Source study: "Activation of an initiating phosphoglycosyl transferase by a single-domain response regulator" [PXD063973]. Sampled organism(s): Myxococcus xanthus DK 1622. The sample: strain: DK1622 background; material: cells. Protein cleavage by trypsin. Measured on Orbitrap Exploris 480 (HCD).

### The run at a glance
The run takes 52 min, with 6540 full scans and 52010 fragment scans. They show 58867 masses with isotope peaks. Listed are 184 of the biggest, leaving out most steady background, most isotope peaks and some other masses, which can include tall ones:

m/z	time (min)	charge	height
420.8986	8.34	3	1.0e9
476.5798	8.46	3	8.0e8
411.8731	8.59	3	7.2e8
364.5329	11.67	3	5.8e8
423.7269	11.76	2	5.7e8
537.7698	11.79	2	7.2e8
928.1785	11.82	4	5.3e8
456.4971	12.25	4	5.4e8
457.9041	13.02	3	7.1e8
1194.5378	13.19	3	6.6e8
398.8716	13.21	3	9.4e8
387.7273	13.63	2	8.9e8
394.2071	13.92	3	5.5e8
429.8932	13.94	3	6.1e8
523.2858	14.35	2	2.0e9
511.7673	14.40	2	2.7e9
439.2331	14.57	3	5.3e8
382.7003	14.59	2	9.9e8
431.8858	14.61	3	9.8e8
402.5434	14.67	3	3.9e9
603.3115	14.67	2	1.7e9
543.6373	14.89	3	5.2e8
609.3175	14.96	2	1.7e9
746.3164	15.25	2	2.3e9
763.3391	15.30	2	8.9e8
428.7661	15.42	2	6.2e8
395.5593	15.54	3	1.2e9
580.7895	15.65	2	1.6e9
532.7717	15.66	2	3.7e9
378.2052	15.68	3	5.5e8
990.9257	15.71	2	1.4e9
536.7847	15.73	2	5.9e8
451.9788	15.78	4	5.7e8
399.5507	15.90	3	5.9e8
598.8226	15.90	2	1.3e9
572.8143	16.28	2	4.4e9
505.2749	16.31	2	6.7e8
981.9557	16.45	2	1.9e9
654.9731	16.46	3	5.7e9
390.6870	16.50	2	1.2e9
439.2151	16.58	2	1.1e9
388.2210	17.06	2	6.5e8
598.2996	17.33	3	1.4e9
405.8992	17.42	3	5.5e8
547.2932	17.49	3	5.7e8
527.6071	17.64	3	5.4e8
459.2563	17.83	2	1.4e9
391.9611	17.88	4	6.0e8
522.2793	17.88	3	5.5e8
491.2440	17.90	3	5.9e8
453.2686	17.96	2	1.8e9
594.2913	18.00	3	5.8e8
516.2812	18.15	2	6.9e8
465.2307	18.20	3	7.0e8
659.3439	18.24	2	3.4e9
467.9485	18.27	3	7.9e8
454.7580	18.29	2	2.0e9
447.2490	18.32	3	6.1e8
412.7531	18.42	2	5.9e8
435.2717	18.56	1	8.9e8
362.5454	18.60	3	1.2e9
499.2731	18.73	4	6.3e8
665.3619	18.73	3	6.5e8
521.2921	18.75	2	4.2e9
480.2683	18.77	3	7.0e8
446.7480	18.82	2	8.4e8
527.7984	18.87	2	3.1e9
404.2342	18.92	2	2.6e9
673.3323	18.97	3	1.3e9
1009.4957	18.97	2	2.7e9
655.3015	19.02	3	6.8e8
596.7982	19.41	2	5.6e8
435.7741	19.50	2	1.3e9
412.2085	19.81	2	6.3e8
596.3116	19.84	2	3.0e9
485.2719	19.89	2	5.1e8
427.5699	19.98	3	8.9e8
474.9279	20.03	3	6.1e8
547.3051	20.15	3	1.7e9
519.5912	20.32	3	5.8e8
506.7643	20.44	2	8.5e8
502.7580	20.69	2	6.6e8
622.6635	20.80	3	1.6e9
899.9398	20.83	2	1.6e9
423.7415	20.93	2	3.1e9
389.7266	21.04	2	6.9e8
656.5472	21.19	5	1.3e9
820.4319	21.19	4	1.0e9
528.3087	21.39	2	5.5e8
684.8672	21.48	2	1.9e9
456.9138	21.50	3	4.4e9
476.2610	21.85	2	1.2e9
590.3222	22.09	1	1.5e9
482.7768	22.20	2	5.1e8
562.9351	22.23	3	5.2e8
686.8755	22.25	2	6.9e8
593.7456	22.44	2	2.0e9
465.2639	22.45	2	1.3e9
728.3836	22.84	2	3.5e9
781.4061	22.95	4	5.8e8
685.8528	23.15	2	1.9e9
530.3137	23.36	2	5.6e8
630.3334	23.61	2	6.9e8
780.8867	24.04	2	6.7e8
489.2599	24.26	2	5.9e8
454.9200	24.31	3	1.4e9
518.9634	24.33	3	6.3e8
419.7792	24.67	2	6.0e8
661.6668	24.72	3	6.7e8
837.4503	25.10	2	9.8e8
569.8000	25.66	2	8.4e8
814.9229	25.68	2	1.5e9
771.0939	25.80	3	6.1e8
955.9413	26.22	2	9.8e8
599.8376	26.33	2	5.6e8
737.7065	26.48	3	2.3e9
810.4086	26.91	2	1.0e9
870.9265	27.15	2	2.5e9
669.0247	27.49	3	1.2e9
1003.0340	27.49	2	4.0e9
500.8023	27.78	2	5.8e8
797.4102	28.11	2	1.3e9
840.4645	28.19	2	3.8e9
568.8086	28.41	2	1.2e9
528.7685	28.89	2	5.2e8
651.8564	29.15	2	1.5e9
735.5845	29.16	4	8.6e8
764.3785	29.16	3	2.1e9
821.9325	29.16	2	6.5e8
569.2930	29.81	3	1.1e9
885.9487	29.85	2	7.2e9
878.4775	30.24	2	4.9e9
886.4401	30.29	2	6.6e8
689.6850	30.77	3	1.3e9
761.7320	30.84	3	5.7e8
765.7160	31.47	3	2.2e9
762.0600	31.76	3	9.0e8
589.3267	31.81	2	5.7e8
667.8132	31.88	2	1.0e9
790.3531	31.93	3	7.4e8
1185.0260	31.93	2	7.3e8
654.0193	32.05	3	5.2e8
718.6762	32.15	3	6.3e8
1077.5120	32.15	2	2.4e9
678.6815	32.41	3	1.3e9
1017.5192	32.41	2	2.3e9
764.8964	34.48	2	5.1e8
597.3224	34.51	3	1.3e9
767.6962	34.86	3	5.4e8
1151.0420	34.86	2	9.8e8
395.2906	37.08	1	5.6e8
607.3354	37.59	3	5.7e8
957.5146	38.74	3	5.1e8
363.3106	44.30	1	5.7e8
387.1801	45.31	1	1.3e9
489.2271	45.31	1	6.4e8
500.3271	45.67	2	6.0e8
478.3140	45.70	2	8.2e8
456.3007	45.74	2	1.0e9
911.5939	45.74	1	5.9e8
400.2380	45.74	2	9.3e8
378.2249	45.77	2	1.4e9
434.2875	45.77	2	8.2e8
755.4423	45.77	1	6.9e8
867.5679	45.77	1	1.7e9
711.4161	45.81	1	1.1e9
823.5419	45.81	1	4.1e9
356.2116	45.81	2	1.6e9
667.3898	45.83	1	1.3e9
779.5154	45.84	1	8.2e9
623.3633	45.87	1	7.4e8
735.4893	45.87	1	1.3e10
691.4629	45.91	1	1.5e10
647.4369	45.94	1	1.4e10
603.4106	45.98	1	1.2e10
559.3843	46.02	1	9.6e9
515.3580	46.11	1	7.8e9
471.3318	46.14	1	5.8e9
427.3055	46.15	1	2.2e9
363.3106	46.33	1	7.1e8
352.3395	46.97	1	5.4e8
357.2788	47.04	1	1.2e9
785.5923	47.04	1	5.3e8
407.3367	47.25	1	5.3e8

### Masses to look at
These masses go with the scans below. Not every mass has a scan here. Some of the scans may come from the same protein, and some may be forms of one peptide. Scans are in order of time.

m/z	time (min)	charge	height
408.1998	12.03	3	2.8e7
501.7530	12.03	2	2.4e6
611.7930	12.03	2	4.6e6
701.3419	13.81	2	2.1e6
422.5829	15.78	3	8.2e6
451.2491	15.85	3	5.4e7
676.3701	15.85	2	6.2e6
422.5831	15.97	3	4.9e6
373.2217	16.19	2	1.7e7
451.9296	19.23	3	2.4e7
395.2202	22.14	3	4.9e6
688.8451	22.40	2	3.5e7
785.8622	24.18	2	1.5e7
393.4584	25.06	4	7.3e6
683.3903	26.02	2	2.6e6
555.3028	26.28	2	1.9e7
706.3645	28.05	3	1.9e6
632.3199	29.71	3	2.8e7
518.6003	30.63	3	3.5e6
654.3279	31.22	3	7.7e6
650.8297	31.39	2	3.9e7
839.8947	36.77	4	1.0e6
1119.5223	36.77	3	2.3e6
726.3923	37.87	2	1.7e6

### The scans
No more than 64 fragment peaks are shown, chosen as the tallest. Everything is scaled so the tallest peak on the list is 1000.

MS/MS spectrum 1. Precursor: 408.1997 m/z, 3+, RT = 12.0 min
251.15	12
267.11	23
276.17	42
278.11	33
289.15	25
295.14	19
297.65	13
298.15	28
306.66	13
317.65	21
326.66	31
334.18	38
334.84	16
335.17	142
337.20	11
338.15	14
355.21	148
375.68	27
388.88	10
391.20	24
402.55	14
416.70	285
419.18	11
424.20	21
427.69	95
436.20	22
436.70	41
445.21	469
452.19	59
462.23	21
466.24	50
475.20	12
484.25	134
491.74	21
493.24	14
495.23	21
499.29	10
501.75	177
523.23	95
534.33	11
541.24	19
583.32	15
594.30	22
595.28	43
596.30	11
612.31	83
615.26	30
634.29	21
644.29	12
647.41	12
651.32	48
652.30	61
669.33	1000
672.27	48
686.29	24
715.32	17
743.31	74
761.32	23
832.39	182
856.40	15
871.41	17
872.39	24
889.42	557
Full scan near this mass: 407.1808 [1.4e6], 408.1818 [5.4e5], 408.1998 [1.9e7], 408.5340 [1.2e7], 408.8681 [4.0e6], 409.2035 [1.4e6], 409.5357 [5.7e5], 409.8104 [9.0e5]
What each peak is: 355.21 = y3, 484.25 = y4, 612.31 = y5, 306.66 = y5^2+, 669.33 = y6, 335.17 = y6^2+, 832.39 = y7, 416.70 = y7^2+, 889.42 = y8, 445.21 = y8^2+, 501.75 = y9^2+, 334.84 = y9^3+, 334.18 = b3, 391.20 = b4, 337.20 = y3-H2O, 466.24 = y4-H2O, 594.30 = y5-H2O, 595.28 = y5-NH3, 297.65 = y5-H2O^2+, 298.15 = y5-NH3^2+, 651.32 = y6-H2O, 652.30 = y6-NH3, 326.66 = y6-NH3^2+, 871.41 = y8-H2O, 872.39 = y8-NH3, 436.20 = y8-H2O^2+, 436.70 = y8-NH3^2+, 493.24 = y9-NH3^2+, 267.11 = internal-EH, 278.11 = internal-GYG, 452.19 = internal-GQEH
Interpretation: GYIGYGQEHAK
Chance of being right: 99%

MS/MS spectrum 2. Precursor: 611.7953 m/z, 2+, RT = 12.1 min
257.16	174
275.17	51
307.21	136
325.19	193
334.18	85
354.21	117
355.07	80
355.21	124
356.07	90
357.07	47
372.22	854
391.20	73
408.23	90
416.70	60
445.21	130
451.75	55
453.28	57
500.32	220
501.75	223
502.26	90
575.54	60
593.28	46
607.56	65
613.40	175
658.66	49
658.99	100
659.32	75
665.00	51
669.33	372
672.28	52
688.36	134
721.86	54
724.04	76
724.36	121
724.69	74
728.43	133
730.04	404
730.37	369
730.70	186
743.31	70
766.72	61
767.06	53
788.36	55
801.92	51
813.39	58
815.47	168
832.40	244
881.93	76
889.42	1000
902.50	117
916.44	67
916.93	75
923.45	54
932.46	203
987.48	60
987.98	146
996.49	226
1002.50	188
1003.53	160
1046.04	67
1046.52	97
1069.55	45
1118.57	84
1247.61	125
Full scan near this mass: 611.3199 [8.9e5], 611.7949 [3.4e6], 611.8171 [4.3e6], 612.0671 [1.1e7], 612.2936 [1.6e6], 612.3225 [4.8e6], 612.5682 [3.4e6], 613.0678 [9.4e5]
The same neutral mass as scan 1, at another charge and at about the same time. Shared peaks include that scan's b4, y3, y6, y7, y7^2+, y8, y8^2+ and y9^2+.
What each peak is: 355.21 = y3, 669.33 = y6, 832.40 = y7, 416.70 = y7^2+, 889.42 = y8, 445.21 = y8^2+, 1002.50 = y9, 501.75 = y9^2+, 334.18 = b3, 391.20 = b4
Interpretation: GYIGYGQEHAK
Chance of being right: 99%
Further peaks fit a co-eluting peptide: KQPVQTC(cam)NLKEDTSSDIKPGAK (4+), giving 257.16 = b2, 275.17 = y3, 354.21 = b3, 372.22 = y4, 453.28 = b4, 500.32 = y5, 613.40 = y6, 728.43 = y7, 815.47 = y8, 902.50 = y9, 1069.55 = b9, 1118.57 = y11, 1247.61 = y12

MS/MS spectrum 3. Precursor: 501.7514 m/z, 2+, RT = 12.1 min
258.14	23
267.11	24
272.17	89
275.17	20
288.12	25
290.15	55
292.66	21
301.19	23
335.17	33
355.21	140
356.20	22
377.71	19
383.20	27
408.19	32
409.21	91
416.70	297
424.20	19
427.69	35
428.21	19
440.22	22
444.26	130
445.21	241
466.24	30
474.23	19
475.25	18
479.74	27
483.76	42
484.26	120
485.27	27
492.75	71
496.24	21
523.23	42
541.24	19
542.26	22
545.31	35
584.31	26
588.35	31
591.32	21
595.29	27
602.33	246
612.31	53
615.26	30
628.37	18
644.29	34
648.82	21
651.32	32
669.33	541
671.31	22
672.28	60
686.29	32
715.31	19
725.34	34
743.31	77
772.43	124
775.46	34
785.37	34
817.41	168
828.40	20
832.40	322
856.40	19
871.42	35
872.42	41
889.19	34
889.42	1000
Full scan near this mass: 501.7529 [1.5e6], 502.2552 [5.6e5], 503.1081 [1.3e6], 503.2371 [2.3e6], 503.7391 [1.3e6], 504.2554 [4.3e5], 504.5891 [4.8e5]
Relative to scan 2, the neutral mass is about 220.09 Da lighter. The two peak together, so the shorter may have broken off the longer in the ion source. Recurring here: scan 2's y3, y6, y7, y7^2+, y8 and y8^2+.
What each peak is: 355.21 = y3, 484.26 = y4, 612.31 = y5, 669.33 = y6, 335.17 = y6^2+, 832.40 = y7, 416.70 = y7^2+, 889.42 = y8, 445.21 = y8^2+, 785.37 = b7, 856.40 = b8, 466.24 = y4-H2O, 595.29 = y5-NH3, 651.32 = y6-H2O, 408.19 = y7-NH3^2+, 828.40 = a8, 492.75 = precursor-H2O^2+, 267.11 = internal-EH
Interpretation: IGYGQEHAK
Chance of being right: 99%

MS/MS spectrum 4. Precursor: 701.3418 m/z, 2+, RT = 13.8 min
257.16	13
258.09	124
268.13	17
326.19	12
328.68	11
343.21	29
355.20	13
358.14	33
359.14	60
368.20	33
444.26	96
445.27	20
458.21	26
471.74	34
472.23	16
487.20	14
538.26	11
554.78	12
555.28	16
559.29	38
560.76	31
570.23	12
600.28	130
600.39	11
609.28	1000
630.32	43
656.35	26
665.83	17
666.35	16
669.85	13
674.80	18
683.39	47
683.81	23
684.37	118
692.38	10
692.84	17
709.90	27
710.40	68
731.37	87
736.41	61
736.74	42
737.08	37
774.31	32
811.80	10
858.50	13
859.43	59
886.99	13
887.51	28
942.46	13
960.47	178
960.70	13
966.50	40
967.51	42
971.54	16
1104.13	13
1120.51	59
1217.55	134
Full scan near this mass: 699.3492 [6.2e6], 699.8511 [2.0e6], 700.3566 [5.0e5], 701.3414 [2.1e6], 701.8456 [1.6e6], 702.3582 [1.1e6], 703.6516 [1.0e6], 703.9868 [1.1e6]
What each peak is: 343.21 = y3, 444.26 = y4, 559.29 = y5, 630.32 = y6, 731.37 = y7, 859.43 = y8, 960.47 = y9, 1120.51 = y10, 560.76 = y10^2+, 1217.55 = y11, 609.28 = y11^2+, 665.83 = y12^2+, 326.19 = y3-NH3, 942.46 = y9-H2O, 471.74 = y9-H2O^2+, 472.23 = y9-NH3^2+, 600.28 = y11-H2O^2+, 692.84 = precursor-NH3^2+, 258.09 = internal-PC(cam), 359.14 = internal-PC(cam)T, 487.20 = internal-PC(cam)TQ
Interpretation: ALPC(cam)TQTADTPAR
Chance of being right: 99%

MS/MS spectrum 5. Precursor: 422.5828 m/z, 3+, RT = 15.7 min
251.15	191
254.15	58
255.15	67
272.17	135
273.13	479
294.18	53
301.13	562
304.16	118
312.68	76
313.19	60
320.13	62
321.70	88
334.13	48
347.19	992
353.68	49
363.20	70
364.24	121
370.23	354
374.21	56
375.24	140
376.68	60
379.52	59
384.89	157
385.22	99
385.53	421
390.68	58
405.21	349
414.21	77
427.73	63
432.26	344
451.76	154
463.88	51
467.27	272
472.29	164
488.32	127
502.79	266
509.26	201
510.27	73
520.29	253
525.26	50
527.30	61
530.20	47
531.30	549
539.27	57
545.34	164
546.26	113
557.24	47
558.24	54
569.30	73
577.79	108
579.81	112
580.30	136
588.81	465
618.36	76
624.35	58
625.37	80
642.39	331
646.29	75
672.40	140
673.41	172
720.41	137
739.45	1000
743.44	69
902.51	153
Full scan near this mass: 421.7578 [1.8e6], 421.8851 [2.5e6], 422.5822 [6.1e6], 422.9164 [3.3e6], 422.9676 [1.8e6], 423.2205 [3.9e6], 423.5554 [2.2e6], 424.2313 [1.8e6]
What each peak is: 304.16 = y2, 432.26 = y3, 545.34 = y4, 642.39 = y5, 321.70 = y5^2+, 739.45 = y6, 370.23 = y6^2+, 902.51 = y7, 451.76 = y7^2+, 520.29 = y8^2+, 347.19 = y8^3+, 384.89 = y9^3+, 364.24 = b3, 527.30 = b4, 624.35 = b5, 312.68 = b5^2+, 625.37 = y5-NH3, 313.19 = y5-NH3^2+, 255.15 = b4-H2O^2+, 414.21 = internal-IHY
Interpretation: LIHYPPLKER
Chance of being right: 99%

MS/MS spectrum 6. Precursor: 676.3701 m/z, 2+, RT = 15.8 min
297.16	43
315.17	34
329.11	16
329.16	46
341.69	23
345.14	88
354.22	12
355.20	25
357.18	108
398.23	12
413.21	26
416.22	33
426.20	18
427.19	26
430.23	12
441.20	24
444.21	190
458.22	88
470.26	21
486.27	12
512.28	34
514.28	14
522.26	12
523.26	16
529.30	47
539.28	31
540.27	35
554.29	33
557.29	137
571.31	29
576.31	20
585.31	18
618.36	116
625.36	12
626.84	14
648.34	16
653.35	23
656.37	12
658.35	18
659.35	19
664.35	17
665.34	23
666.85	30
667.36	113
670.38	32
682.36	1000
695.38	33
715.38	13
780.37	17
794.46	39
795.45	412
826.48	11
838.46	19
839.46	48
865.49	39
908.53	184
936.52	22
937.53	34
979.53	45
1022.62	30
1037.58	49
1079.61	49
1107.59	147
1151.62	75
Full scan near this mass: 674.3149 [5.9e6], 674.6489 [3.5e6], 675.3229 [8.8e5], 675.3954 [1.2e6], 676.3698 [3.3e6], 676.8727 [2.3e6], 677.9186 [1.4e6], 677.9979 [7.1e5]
What each peak is: 514.28 = y4, 585.31 = y5, 682.36 = y6, 341.69 = y6^2+, 795.45 = y7, 398.23 = y7^2+, 908.53 = y8, 1037.58 = y9, 1151.62 = y10, 576.31 = y10^2+, 626.84 = y11^2+, 315.17 = b3, 444.21 = b4, 557.29 = b5, 670.38 = b6, 838.46 = b8, 664.35 = y6-H2O, 665.34 = y6-NH3, 297.16 = b3-H2O, 426.20 = b4-H2O, 427.19 = b4-NH3, 539.28 = b5-H2O, 540.27 = b5-NH3, 653.35 = b6-NH3, 416.22 = a4, 529.30 = a5, 667.36 = precursor-H2O^2+, 345.14 = internal-TNE, 357.18 = internal-NEI, 458.22 = internal-TNEI, 470.26 = internal-NEII
Interpretation: VTNEIIPATTHR
Chance of being right: 99%

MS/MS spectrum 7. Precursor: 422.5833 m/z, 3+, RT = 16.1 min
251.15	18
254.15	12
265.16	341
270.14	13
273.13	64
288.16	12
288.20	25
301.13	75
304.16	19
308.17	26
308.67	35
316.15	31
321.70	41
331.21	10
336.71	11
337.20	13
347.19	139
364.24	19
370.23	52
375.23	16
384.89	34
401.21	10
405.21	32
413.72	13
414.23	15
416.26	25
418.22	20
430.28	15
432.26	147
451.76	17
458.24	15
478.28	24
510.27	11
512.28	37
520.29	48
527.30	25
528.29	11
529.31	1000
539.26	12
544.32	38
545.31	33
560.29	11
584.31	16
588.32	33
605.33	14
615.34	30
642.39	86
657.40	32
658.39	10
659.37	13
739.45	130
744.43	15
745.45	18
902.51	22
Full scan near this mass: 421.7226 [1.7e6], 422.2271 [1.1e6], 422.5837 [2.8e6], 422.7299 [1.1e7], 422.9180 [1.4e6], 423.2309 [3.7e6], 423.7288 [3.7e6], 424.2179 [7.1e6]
Same precursor as scan 5 and at about the same time. The peaks in common include that scan's y5^2+, y6, y6^2+, y7, y7^2+, y8^2+, y8^3+ and y9^3+.
What each peak is: 304.16 = y2, 432.26 = y3, 642.39 = y5, 321.70 = y5^2+, 739.45 = y6, 370.23 = y6^2+, 902.51 = y7, 451.76 = y7^2+, 520.29 = y8^2+, 347.19 = y8^3+, 384.89 = y9^3+, 364.24 = b3, 527.30 = b4
Interpretation: LIHYPPLKER
Chance of being right: 75%
Alternative assignments: LIHYPLPKER (25%)
Two adjacent residues could be the other way round.

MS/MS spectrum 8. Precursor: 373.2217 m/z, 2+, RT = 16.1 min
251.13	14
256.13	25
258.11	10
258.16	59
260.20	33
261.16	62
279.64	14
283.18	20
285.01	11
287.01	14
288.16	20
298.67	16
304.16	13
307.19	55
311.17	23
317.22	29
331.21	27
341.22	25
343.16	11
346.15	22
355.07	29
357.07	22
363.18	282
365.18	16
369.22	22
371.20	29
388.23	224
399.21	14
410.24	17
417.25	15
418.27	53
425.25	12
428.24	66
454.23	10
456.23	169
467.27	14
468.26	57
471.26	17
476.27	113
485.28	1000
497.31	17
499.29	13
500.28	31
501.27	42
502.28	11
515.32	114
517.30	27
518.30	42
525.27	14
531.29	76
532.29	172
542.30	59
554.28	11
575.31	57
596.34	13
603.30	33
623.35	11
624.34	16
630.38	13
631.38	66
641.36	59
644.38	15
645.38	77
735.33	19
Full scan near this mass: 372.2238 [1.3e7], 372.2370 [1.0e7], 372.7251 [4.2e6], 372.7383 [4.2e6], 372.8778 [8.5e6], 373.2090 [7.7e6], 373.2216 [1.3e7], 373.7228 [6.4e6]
What each peak is: none
Interpretation: unassigned

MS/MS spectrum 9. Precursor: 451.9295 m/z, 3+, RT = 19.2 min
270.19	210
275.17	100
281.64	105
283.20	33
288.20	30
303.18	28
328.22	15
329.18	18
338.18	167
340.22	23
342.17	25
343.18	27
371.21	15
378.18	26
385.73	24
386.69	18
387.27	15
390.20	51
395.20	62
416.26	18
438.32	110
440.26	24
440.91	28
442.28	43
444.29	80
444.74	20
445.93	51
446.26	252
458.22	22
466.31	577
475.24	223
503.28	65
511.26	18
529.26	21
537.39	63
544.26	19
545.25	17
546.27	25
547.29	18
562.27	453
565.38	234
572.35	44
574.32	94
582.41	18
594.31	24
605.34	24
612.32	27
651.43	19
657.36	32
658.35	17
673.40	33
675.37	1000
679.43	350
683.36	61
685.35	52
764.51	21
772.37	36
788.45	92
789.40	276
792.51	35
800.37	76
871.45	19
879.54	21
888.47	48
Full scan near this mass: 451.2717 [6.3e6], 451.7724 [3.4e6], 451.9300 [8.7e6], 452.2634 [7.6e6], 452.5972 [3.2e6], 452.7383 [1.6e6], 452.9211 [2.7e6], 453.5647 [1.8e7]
What each peak is: 338.18 = y2, 475.24 = y3, 562.27 = y4, 281.64 = y4^2+, 789.40 = y6, 395.20 = y6^2+, 888.47 = y7, 444.74 = y7^2+, 270.19 = b2, 466.31 = b4, 565.38 = b5, 283.20 = b5^2+, 679.43 = b6, 340.22 = b6^2+, 792.51 = b7, 879.54 = b8, 458.22 = y3-NH3, 544.26 = y4-H2O, 772.37 = y6-NH3, 386.69 = y6-NH3^2+, 871.45 = y7-NH3, 438.32 = a4, 537.39 = a5, 651.43 = a6, 764.51 = a7, 445.93 = precursor-H2O^3+, 446.26 = precursor-NH3^3+
Interpretation: RIPVVNLSHYR
Chance of being right: 99%

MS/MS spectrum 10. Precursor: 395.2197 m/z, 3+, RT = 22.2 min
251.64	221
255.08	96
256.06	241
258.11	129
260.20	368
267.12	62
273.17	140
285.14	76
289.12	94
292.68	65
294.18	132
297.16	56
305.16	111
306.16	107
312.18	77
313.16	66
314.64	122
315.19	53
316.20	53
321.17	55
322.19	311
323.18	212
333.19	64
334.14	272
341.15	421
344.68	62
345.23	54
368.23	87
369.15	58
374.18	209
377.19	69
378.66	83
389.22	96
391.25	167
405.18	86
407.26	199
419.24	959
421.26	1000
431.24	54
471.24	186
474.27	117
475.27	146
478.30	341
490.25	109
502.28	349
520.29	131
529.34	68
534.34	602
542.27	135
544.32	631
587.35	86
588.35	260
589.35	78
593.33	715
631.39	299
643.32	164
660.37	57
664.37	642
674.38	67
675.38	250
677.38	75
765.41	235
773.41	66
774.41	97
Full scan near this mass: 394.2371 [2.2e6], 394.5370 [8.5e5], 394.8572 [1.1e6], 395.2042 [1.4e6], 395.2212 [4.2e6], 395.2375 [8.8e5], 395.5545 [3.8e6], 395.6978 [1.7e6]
What each peak is: 260.20 = y2, 407.26 = y3, 478.30 = y4, 593.33 = y5, 664.37 = y6, 765.41 = y7, 306.16 = b3, 419.24 = b4, 520.29 = b5, 431.24 = y8-NH3^2+, 502.28 = b5-H2O, 251.64 = b5-H2O^2+, 344.68 = b7-H2O^2+, 391.25 = a4, 389.22 = precursor-H2O^3+, 258.11 = internal-ADA, 334.14 = internal-DAF, 405.18 = internal-ADAF
Interpretation: HAPITADAFLK
Chance of being right: 99%

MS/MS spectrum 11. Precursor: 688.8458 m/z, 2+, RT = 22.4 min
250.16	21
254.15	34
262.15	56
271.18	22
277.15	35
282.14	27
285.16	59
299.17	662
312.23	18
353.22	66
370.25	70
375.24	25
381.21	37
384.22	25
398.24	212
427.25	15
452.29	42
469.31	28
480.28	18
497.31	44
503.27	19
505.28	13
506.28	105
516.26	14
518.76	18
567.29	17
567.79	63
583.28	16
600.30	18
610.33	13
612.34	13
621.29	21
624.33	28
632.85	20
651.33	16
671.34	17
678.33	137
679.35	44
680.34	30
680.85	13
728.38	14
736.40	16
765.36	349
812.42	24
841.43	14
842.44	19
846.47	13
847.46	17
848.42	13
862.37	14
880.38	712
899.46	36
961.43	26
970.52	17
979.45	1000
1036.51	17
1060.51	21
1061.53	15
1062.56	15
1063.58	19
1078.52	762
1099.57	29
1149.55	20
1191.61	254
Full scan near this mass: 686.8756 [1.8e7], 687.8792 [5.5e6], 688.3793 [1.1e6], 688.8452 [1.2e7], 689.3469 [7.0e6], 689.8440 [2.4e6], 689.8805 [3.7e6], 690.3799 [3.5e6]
What each peak is: 262.15 = y2, 375.24 = y3, 506.28 = y4, 678.33 = y6, 765.36 = y7, 880.38 = y8, 979.45 = y9, 1078.52 = y10, 1191.61 = y11, 299.17 = b3, 398.24 = b4, 497.31 = b5, 612.34 = b6, 862.37 = y8-H2O, 1060.51 = y10-H2O, 651.33 = y12-H2O^2+, 282.14 = b3-NH3, 381.21 = b4-NH3, 480.28 = b5-NH3, 271.18 = a3, 370.25 = a4, 469.31 = a5, 680.34 = precursor-NH3^2+, 312.23 = internal-IVV, 427.25 = internal-IVVD
Interpretation: GQIVVDSGDMLSR
Chance of being right: 99%

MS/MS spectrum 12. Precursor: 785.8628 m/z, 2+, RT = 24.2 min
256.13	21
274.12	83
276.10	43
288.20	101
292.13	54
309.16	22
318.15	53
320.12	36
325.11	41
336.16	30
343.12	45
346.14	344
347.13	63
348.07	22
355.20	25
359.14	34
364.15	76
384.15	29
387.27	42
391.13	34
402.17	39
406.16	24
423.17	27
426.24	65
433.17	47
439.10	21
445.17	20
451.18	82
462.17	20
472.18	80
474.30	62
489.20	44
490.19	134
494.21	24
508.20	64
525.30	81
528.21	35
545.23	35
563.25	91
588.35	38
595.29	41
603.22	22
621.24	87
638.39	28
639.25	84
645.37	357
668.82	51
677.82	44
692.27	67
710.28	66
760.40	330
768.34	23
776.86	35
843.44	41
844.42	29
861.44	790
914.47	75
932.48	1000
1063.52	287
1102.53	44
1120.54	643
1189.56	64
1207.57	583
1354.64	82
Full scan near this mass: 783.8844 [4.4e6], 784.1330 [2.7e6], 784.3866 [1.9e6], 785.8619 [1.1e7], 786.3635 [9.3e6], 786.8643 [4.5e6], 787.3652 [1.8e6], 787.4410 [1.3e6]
What each peak is: 288.20 = y2, 387.27 = y3, 474.30 = y4, 588.35 = y5, 645.37 = y6, 760.40 = y7, 861.44 = y8, 932.48 = y9, 1063.52 = y10, 1120.54 = y11, 1207.57 = y12, 1354.64 = y13, 677.82 = y13^2+, 364.15 = b3, 451.18 = b4, 508.20 = b5, 639.25 = b6, 710.28 = b7, 843.44 = y8-H2O, 844.42 = y8-NH3, 914.47 = y9-H2O, 1102.53 = y11-H2O, 1189.56 = y12-H2O, 595.29 = y12-H2O^2+, 668.82 = y13-H2O^2+, 346.14 = b3-H2O, 433.17 = b4-H2O, 490.19 = b5-H2O, 621.24 = b6-H2O, 692.27 = b7-H2O, 336.16 = a3, 776.86 = precursor-H2O^2+, 274.12 = internal-FSG-H2O, 276.10 = internal-SGM, 292.13 = internal-FSG, 423.17 = internal-FSGM
Interpretation: DTFSGMATDGNSVLR
Chance of being right: 99%

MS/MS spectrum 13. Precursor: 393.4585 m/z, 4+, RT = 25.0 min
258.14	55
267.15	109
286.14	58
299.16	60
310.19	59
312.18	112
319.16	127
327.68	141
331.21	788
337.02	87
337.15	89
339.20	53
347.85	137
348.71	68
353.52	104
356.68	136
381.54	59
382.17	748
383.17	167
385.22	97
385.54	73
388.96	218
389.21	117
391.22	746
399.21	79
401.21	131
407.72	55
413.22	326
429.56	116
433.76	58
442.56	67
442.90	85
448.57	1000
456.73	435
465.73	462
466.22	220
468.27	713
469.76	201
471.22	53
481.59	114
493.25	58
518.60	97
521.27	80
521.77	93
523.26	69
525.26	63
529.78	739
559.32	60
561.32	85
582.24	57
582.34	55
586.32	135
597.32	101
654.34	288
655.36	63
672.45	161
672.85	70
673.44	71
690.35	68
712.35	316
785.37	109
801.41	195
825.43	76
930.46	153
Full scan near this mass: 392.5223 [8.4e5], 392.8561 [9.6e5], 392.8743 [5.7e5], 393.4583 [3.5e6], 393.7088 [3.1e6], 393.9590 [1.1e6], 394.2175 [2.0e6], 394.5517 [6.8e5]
What each peak is: 331.21 = y3, 468.27 = y4, 654.34 = y5, 327.68 = y5^2+, 801.41 = y6, 401.21 = y6^2+, 930.46 = y7, 465.73 = y7^2+, 529.78 = y8^2+, 353.52 = y8^3+, 586.32 = y9^2+, 391.22 = y9^3+, 429.56 = y10^3+, 448.57 = y11^3+, 481.59 = y12^3+, 319.16 = y5-NH3^2+, 456.73 = y7-H2O^2+, 521.27 = y8-NH3^2+, 267.15 = b3-H2O, 382.17 = b4-H2O, 312.18 = b6-H2O^2+, 388.96 = precursor-H2O^4+, 258.14 = internal-KE, 286.14 = internal-GDL, 389.21 = precursor-H2O^4+ M+1, 521.77 = y8-NH3^2+ M+1
Interpretation: QVGDLKEFWHVGR
Chance of being right: 99%

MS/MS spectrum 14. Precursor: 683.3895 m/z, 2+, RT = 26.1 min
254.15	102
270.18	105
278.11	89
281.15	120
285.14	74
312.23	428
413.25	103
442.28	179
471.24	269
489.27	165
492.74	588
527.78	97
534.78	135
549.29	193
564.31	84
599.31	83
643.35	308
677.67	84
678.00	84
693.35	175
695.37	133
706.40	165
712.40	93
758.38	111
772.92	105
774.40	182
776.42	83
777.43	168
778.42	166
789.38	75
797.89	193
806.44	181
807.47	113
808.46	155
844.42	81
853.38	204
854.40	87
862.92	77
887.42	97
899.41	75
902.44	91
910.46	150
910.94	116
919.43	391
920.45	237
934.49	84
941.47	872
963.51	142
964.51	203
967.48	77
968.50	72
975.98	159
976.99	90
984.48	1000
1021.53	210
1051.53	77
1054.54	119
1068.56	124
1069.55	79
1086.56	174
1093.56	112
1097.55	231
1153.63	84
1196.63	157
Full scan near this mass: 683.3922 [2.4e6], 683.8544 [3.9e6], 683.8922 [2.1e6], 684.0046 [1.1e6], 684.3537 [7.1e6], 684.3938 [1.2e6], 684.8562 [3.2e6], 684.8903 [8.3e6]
What each peak is: 442.28 = y4, 844.42 = y8, 941.47 = y9, 471.24 = y9^2+, 527.78 = y10^2+, 1153.63 = y11, 312.23 = b3
Interpretation: LVVLPTGEDPVAR
Chance of being right: 90%

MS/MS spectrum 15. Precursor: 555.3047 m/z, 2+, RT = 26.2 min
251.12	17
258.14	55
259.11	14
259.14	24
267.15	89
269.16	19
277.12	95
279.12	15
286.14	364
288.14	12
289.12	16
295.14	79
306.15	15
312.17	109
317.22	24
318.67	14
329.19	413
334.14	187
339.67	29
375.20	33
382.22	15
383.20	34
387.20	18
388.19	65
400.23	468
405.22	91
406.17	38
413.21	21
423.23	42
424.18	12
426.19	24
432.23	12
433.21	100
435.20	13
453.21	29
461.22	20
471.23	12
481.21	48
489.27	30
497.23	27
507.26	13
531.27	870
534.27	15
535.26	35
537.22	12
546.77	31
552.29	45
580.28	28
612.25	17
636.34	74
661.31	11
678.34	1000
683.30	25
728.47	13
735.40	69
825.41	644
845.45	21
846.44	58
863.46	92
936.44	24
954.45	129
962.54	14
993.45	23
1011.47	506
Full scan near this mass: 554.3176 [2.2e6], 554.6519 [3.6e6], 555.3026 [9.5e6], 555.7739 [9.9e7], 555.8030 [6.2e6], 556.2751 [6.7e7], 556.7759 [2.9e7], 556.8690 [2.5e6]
What each peak is: 317.22 = y3, 489.27 = y5, 636.34 = y6, 318.67 = y6^2+, 735.40 = y7, 863.46 = y8, 432.23 = y8^2+, 962.54 = y9, 375.20 = b3, 845.45 = y8-H2O, 846.44 = y8-NH3, 423.23 = y8-H2O^2+
Interpretation: FVQVFGDGIK
Chance of being right: 90%
Further peaks fit a co-eluting peptide: VGEFFMAPGR (2+), giving 286.14 = b3, 329.19 = y3, 400.23 = y4, 433.21 = b4, 531.27 = y5, 580.28 = b5, 678.34 = y6, 825.41 = y7, 954.45 = y8, 1011.47 = y9

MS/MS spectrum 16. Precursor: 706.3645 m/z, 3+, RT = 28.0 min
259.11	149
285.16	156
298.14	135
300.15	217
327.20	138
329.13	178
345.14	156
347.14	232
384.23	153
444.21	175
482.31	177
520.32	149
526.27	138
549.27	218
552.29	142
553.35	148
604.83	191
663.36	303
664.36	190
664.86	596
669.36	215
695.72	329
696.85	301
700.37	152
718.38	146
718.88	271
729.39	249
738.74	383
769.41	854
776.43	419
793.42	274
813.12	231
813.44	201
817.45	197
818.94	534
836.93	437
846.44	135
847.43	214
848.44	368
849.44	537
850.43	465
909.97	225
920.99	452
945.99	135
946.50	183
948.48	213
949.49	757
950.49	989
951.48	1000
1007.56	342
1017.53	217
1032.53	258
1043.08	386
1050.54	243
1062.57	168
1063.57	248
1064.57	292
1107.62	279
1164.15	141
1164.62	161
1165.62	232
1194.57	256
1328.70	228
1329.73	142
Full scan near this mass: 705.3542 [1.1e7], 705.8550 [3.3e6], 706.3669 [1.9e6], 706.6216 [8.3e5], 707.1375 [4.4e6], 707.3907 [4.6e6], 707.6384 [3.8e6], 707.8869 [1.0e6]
What each peak is: 604.83 = y11^2+, 669.36 = y12^2+, 718.88 = y13^2+, 769.41 = y14^2+, 818.94 = y15^2+, 920.99 = y17^2+, 259.11 = b2-H2O, 700.37 = precursor-H2O^3+
Interpretation: EFGFVTVEGHGIDDGLIRR
Chance of being right: 90%

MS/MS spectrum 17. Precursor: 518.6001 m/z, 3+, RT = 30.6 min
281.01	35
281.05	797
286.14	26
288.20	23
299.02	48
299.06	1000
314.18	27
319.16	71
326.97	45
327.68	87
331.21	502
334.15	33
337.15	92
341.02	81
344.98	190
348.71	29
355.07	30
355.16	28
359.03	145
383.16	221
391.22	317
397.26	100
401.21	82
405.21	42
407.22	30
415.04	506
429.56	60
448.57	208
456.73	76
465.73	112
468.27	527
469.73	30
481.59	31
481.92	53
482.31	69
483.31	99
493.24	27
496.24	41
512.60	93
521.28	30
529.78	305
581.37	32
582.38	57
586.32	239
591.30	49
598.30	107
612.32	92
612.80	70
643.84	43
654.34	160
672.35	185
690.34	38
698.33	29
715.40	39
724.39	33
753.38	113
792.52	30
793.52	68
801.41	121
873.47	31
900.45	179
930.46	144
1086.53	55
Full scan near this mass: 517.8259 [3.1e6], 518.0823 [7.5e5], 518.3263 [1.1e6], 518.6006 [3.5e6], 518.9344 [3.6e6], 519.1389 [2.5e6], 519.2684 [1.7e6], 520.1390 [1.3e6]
Relative to scan 13, the neutral mass is about 17.03 Da lighter. The peaks in common include scan 13's y6^2+, y7, y7^2+, y8^2+, y9^2+, y10^3+, y11^3+ and y12^3+.
What each peak is: 331.21 = y3, 468.27 = y4, 654.34 = y5, 327.68 = y5^2+, 801.41 = y6, 401.21 = y6^2+, 930.46 = y7, 465.73 = y7^2+, 529.78 = y8^2+, 586.32 = y9^2+, 643.84 = y10^2+, 429.56 = y10^3+, 672.35 = y11^2+, 448.57 = y11^3+, 481.59 = y12^3+, 383.16 = b4, 496.24 = b5, 753.38 = b7, 900.45 = b8, 1086.53 = b9, 690.34 = b12^2+, 314.18 = y3-NH3, 319.16 = y5-NH3^2+, 456.73 = y7-H2O^2+, 355.16 = a4, 512.60 = precursor-H2O^3+, 286.14 = internal-GDL, 334.15 = internal-FW, 405.21 = internal-KEF, 481.92 = y12^3+ M+1
Interpretation: (pyro)-QVGDLKEFWHVGR
Chance of being right: 99%

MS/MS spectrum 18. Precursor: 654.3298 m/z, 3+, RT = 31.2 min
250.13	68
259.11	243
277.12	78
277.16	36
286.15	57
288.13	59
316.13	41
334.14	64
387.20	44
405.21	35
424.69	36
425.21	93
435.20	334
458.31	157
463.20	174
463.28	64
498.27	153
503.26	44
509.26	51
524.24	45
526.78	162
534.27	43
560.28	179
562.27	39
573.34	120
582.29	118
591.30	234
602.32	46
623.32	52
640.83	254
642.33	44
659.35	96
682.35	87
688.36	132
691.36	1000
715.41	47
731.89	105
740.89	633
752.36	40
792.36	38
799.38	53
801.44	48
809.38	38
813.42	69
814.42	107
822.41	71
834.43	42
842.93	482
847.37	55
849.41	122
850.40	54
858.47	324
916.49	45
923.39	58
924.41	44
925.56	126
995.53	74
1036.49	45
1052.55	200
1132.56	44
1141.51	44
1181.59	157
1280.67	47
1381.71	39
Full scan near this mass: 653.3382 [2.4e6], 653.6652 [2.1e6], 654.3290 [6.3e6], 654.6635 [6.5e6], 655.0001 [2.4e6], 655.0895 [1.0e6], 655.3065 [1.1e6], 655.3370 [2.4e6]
Relative to scan 16, the neutral mass is about 156.10 Da lighter. Moved by the same mass, divided by the ion's charge: that scan's y11^2+ to 526.78 (y10^2+ here), y12^2+ to 591.30 (y11^2+ here), y13^2+ to 640.83 (y12^2+ here), y14^2+ to 691.36 (y13^2+ here), y15^2+ to 740.89 (y14^2+ here).
What each peak is: 458.31 = y4, 573.34 = y5, 688.36 = y6, 801.44 = y7, 858.47 = y8, 995.53 = y9, 498.27 = y9^2+, 1052.55 = y10, 526.78 = y10^2+, 1181.59 = y11, 591.30 = y11^2+, 1280.67 = y12, 640.83 = y12^2+, 1381.71 = y13, 691.36 = y13^2+, 740.89 = y14^2+, 814.42 = y15^2+, 842.93 = y16^2+, 277.12 = b2, 334.14 = b3, 582.29 = y11-H2O^2+, 682.35 = y13-H2O^2+, 731.89 = y14-H2O^2+, 259.11 = b2-H2O, 316.13 = b3-H2O, 463.20 = b4-H2O, 562.27 = b5-H2O, 405.21 = internal-GFVT
Interpretation: EFGFVTVEGHGIDDGLIR
Chance of being right: 99%
Further peaks fit a co-eluting peptide: NAHSATTWSGQYVGGAEAR (3+), giving 503.26 = y5, 560.28 = y6, 659.35 = y7, 822.41 = y8, 1141.51 = b11

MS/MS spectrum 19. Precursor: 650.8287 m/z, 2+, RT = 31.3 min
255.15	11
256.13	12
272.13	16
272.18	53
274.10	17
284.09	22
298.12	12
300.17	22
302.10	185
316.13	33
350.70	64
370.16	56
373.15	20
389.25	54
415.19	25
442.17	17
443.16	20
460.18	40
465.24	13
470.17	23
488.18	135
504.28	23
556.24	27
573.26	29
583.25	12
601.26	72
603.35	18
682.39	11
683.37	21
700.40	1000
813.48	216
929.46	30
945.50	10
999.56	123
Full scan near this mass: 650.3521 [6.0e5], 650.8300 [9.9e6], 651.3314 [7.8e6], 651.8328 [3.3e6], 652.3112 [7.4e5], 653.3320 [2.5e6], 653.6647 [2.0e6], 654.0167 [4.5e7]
What each peak is: 389.25 = y3, 504.28 = y4, 603.35 = y5, 700.40 = y6, 350.70 = y6^2+, 813.48 = y7, 999.56 = y8, 302.10 = b3, 488.18 = b4, 601.26 = b5, 682.39 = y6-H2O, 683.37 = y6-NH3, 284.09 = b3-H2O, 470.17 = b4-H2O, 583.25 = b5-H2O, 274.10 = a3, 460.18 = a4, 272.18 = internal-WL-CO, 298.12 = internal-EW-H2O, 300.17 = internal-WL, 316.13 = internal-EW, 373.15 = internal-GEW
Interpretation: DGEWLPVDTLR
Chance of being right: 99%

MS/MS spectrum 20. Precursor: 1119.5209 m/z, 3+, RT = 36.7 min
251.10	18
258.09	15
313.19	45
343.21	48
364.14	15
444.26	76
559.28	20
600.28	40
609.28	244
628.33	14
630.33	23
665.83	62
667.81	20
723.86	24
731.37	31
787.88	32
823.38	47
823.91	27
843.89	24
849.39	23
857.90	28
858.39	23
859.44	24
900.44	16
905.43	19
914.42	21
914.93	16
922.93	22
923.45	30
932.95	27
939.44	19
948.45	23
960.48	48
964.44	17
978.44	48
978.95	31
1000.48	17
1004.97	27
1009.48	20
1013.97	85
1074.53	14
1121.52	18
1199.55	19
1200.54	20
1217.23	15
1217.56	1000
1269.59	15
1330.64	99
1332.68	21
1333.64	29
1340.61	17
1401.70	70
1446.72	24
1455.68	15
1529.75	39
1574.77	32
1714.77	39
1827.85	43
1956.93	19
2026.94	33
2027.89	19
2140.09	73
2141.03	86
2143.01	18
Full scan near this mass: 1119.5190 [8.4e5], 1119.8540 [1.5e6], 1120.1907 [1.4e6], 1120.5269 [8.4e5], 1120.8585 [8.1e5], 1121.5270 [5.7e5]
Against scan 4, the neutral mass is about 1954.87 Da heavier. Shared peaks include that scan's y5, y6, y7, y8, y9, y11, y11^2+ and y12^2+.
What each peak is: 343.21 = y3, 444.26 = y4, 559.28 = y5, 630.33 = y6, 731.37 = y7, 859.44 = y8, 960.48 = y9, 1217.56 = y11, 609.28 = y11^2+, 1330.64 = y12, 665.83 = y12^2+, 1401.70 = y13, 1529.75 = y14, 251.10 = b2, 1009.48 = b8, 1269.59 = b10, 1340.61 = b11, 1714.77 = b14, 1827.85 = b15, 914.42 = b15^2+, 978.44 = b16^2+, 2026.94 = b17, 1013.97 = b17^2+, 1199.55 = y11-H2O, 1200.54 = y11-NH3, 600.28 = y11-H2O^2+, 1000.48 = y18-NH3^2+, 364.14 = b3-H2O, 1004.97 = b17-H2O^2+, 258.09 = internal-PC(cam), 313.19 = internal-LQA
Interpretation: YSMPFFVHPYADC(cam)VLQALPC(cam)TQTADTPAR
Chance of being right: 99%

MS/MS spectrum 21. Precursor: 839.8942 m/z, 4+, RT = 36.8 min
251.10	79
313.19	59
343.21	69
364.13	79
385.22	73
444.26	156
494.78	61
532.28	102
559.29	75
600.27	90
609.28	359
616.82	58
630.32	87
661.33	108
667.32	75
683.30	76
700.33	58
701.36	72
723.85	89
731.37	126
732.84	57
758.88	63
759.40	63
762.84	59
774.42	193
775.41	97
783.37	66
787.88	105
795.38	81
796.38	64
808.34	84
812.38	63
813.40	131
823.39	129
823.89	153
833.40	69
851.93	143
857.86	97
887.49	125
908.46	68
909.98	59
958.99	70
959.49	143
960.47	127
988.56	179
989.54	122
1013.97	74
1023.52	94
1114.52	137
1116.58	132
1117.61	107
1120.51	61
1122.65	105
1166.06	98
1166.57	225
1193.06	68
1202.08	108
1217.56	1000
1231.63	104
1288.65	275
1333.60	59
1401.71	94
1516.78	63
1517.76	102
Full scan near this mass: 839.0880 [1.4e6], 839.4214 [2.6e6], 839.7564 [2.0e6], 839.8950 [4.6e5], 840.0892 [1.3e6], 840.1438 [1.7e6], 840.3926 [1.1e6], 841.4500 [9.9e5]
Same neutral mass as scan 20, at another charge and at about the same time. The peaks in common include that scan's b17^2+, y3, y4, y6, y7, y9, y11 and y11^2+.
What each peak is: 343.21 = y3, 444.26 = y4, 630.32 = y6, 731.37 = y7, 960.47 = y9, 1120.51 = y10, 1217.56 = y11, 609.28 = y11^2+, 251.10 = b2, 808.34 = b13^2+, 857.86 = b14^2+, 1013.97 = b17^2+, 600.27 = y11-H2O^2+, 813.40 = y15-NH3^2+, 364.13 = b3-H2O, 313.19 = internal-LQA
Interpretation: YSMPFFVHPYADC(cam)VLQALPC(cam)TQTADTPAR
Chance of being right: 90%
Further peaks fit a co-eluting peptide: IAGNDGATLWDLGDGATLLEFHTK (3+), giving 532.28 = y4, 661.33 = y5, 700.33 = b8, 1114.52 = b11, 1231.63 = y11, 1288.65 = y12

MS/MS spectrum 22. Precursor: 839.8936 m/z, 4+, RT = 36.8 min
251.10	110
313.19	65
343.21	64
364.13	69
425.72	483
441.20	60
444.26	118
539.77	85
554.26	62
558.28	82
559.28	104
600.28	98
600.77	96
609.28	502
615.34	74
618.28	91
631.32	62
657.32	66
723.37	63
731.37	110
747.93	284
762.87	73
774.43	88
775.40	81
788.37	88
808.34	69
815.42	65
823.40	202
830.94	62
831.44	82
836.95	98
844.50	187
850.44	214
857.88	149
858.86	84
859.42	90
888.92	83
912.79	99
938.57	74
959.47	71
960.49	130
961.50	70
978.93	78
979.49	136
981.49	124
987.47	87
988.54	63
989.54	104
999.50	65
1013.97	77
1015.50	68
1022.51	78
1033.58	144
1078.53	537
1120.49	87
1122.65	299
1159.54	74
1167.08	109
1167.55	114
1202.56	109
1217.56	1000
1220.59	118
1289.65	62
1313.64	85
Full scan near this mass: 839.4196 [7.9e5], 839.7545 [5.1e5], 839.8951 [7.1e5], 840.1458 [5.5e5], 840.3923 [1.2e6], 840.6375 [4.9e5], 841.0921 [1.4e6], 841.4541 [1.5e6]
The same precursor as scan 21 and at about the same time. Shared peaks include scan 21's b17^2+, y3, y4, y7, y9, y10, y11 and y11^2+.
What each peak is: 343.21 = y3, 444.26 = y4, 559.28 = y5, 731.37 = y7, 859.42 = y8, 960.49 = y9, 1120.49 = y10, 1217.56 = y11, 609.28 = y11^2+, 251.10 = b2, 808.34 = b13^2+, 857.88 = b14^2+, 1013.97 = b17^2+, 600.28 = y11-H2O^2+, 600.77 = y11-NH3^2+, 1313.64 = y12-NH3, 657.32 = y12-NH3^2+, 364.13 = b3-H2O, 313.19 = internal-LQA
Interpretation: YSMPFFVHPYADC(cam)VLQALPC(cam)TQTADTPAR
Chance of being right: 90%

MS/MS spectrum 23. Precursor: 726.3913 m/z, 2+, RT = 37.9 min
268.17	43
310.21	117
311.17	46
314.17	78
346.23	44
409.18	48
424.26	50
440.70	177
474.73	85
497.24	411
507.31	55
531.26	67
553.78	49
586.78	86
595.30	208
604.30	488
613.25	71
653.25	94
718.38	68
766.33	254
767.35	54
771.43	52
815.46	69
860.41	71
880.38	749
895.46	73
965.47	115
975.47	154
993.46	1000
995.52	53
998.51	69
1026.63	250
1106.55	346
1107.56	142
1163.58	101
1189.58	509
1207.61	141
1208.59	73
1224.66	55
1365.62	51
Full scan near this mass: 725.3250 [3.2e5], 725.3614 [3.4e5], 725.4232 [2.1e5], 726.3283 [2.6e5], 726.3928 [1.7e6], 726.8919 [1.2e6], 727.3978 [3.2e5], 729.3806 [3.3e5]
What each peak is: 346.23 = y3, 409.18 = b4, 653.25 = b6, 766.33 = b7, 880.38 = b8, 440.70 = b8^2+, 993.46 = b9, 497.24 = b9^2+, 1106.55 = b10, 553.78 = b10^2+, 1207.61 = b11, 604.30 = b11^2+, 1189.58 = b11-H2O, 595.30 = b11-H2O^2+, 965.47 = a9
Interpretation: AAEHEDINLITLL
Chance of being right: 99%

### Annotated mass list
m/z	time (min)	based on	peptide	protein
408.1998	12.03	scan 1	GYIGYGQEHAK	2-oxoglutarate-dependent ethylene/succinate-forming enzyme (Q1DCA0)
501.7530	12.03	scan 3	IGYGQEHAK	2-oxoglutarate-dependent ethylene/succinate-forming enzyme (Q1DCA0)
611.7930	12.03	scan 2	GYIGYGQEHAK	2-oxoglutarate-dependent ethylene/succinate-forming enzyme (Q1DCA0)
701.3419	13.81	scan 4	ALPC(cam)TQTADTPAR	2-oxoglutarate-dependent ethylene/succinate-forming enzyme (Q1DCA0)
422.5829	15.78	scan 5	LIHYPPLKER	2-oxoglutarate-dependent ethylene/succinate-forming enzyme (Q1DCA0)
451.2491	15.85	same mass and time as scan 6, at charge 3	VTNEIIPATTHR	2-oxoglutarate-dependent ethylene/succinate-forming enzyme (Q1DCA0)
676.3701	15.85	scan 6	VTNEIIPATTHR	2-oxoglutarate-dependent ethylene/succinate-forming enzyme (Q1DCA0)
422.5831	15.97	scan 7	LIHYPPLKER (uncertain)	2-oxoglutarate-dependent ethylene/succinate-forming enzyme (Q1DCA0), if the peptide is right
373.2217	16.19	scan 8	unknown	-
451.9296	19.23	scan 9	RIPVVNLSHYR	2-oxoglutarate-dependent ethylene/succinate-forming enzyme (Q1DCA0)
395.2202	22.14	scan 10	HAPITADAFLK	2-oxoglutarate-dependent ethylene/succinate-forming enzyme (Q1DCA0)
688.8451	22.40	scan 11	GQIVVDSGDMLSR	2-oxoglutarate-dependent ethylene/succinate-forming enzyme (Q1DCA0)
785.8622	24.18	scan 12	DTFSGMATDGNSVLR	2-oxoglutarate-dependent ethylene/succinate-forming enzyme (Q1DCA0)
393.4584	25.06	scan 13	QVGDLKEFWHVGR	2-oxoglutarate-dependent ethylene/succinate-forming enzyme (Q1DCA0)
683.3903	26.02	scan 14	LVVLPTGEDPVAR	histidine kinase (Q1DCL6)
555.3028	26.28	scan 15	FVQVFGDGIK	2-oxoglutarate-dependent ethylene/succinate-forming enzyme (Q1DCA0)
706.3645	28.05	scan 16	EFGFVTVEGHGIDDGLIRR	2-oxoglutarate-dependent ethylene/succinate-forming enzyme (Q1DCA0)
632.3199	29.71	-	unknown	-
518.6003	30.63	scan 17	(pyro)-QVGDLKEFWHVGR	2-oxoglutarate-dependent ethylene/succinate-forming enzyme (Q1DCA0)
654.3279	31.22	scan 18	EFGFVTVEGHGIDDGLIR	2-oxoglutarate-dependent ethylene/succinate-forming enzyme (Q1DCA0)
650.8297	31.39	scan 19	DGEWLPVDTLR	2-oxoglutarate-dependent ethylene/succinate-forming enzyme (Q1DCA0)
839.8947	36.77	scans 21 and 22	YSMPFFVHPYADC(cam)VLQALPC(cam)TQTADTPAR	2-oxoglutarate-dependent ethylene/succinate-forming enzyme (Q1DCA0)
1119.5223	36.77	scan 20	YSMPFFVHPYADC(cam)VLQALPC(cam)TQTADTPAR	2-oxoglutarate-dependent ethylene/succinate-forming enzyme (Q1DCA0)
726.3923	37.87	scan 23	AAEHEDINLITLL	2-oxoglutarate-dependent ethylene/succinate-forming enzyme (Q1DCA0)

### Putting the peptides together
- Scans 1, 2, 3, 4, 5, 6, 9, 10, 11, 12, 13, 15, 16, 17, 18, 19, 20, 21, 22 and 23: 16 peptides of 2-oxoglutarate-dependent ethylene/succinate-forming enzyme (MXAN_1466, Q1DCA0). These scans cover residues 7-17, 27-55, 84-94, 97-109, 164-188, 196-208, 222-257 and 271-310 of its 320 residues. Scan 7 may belong here too.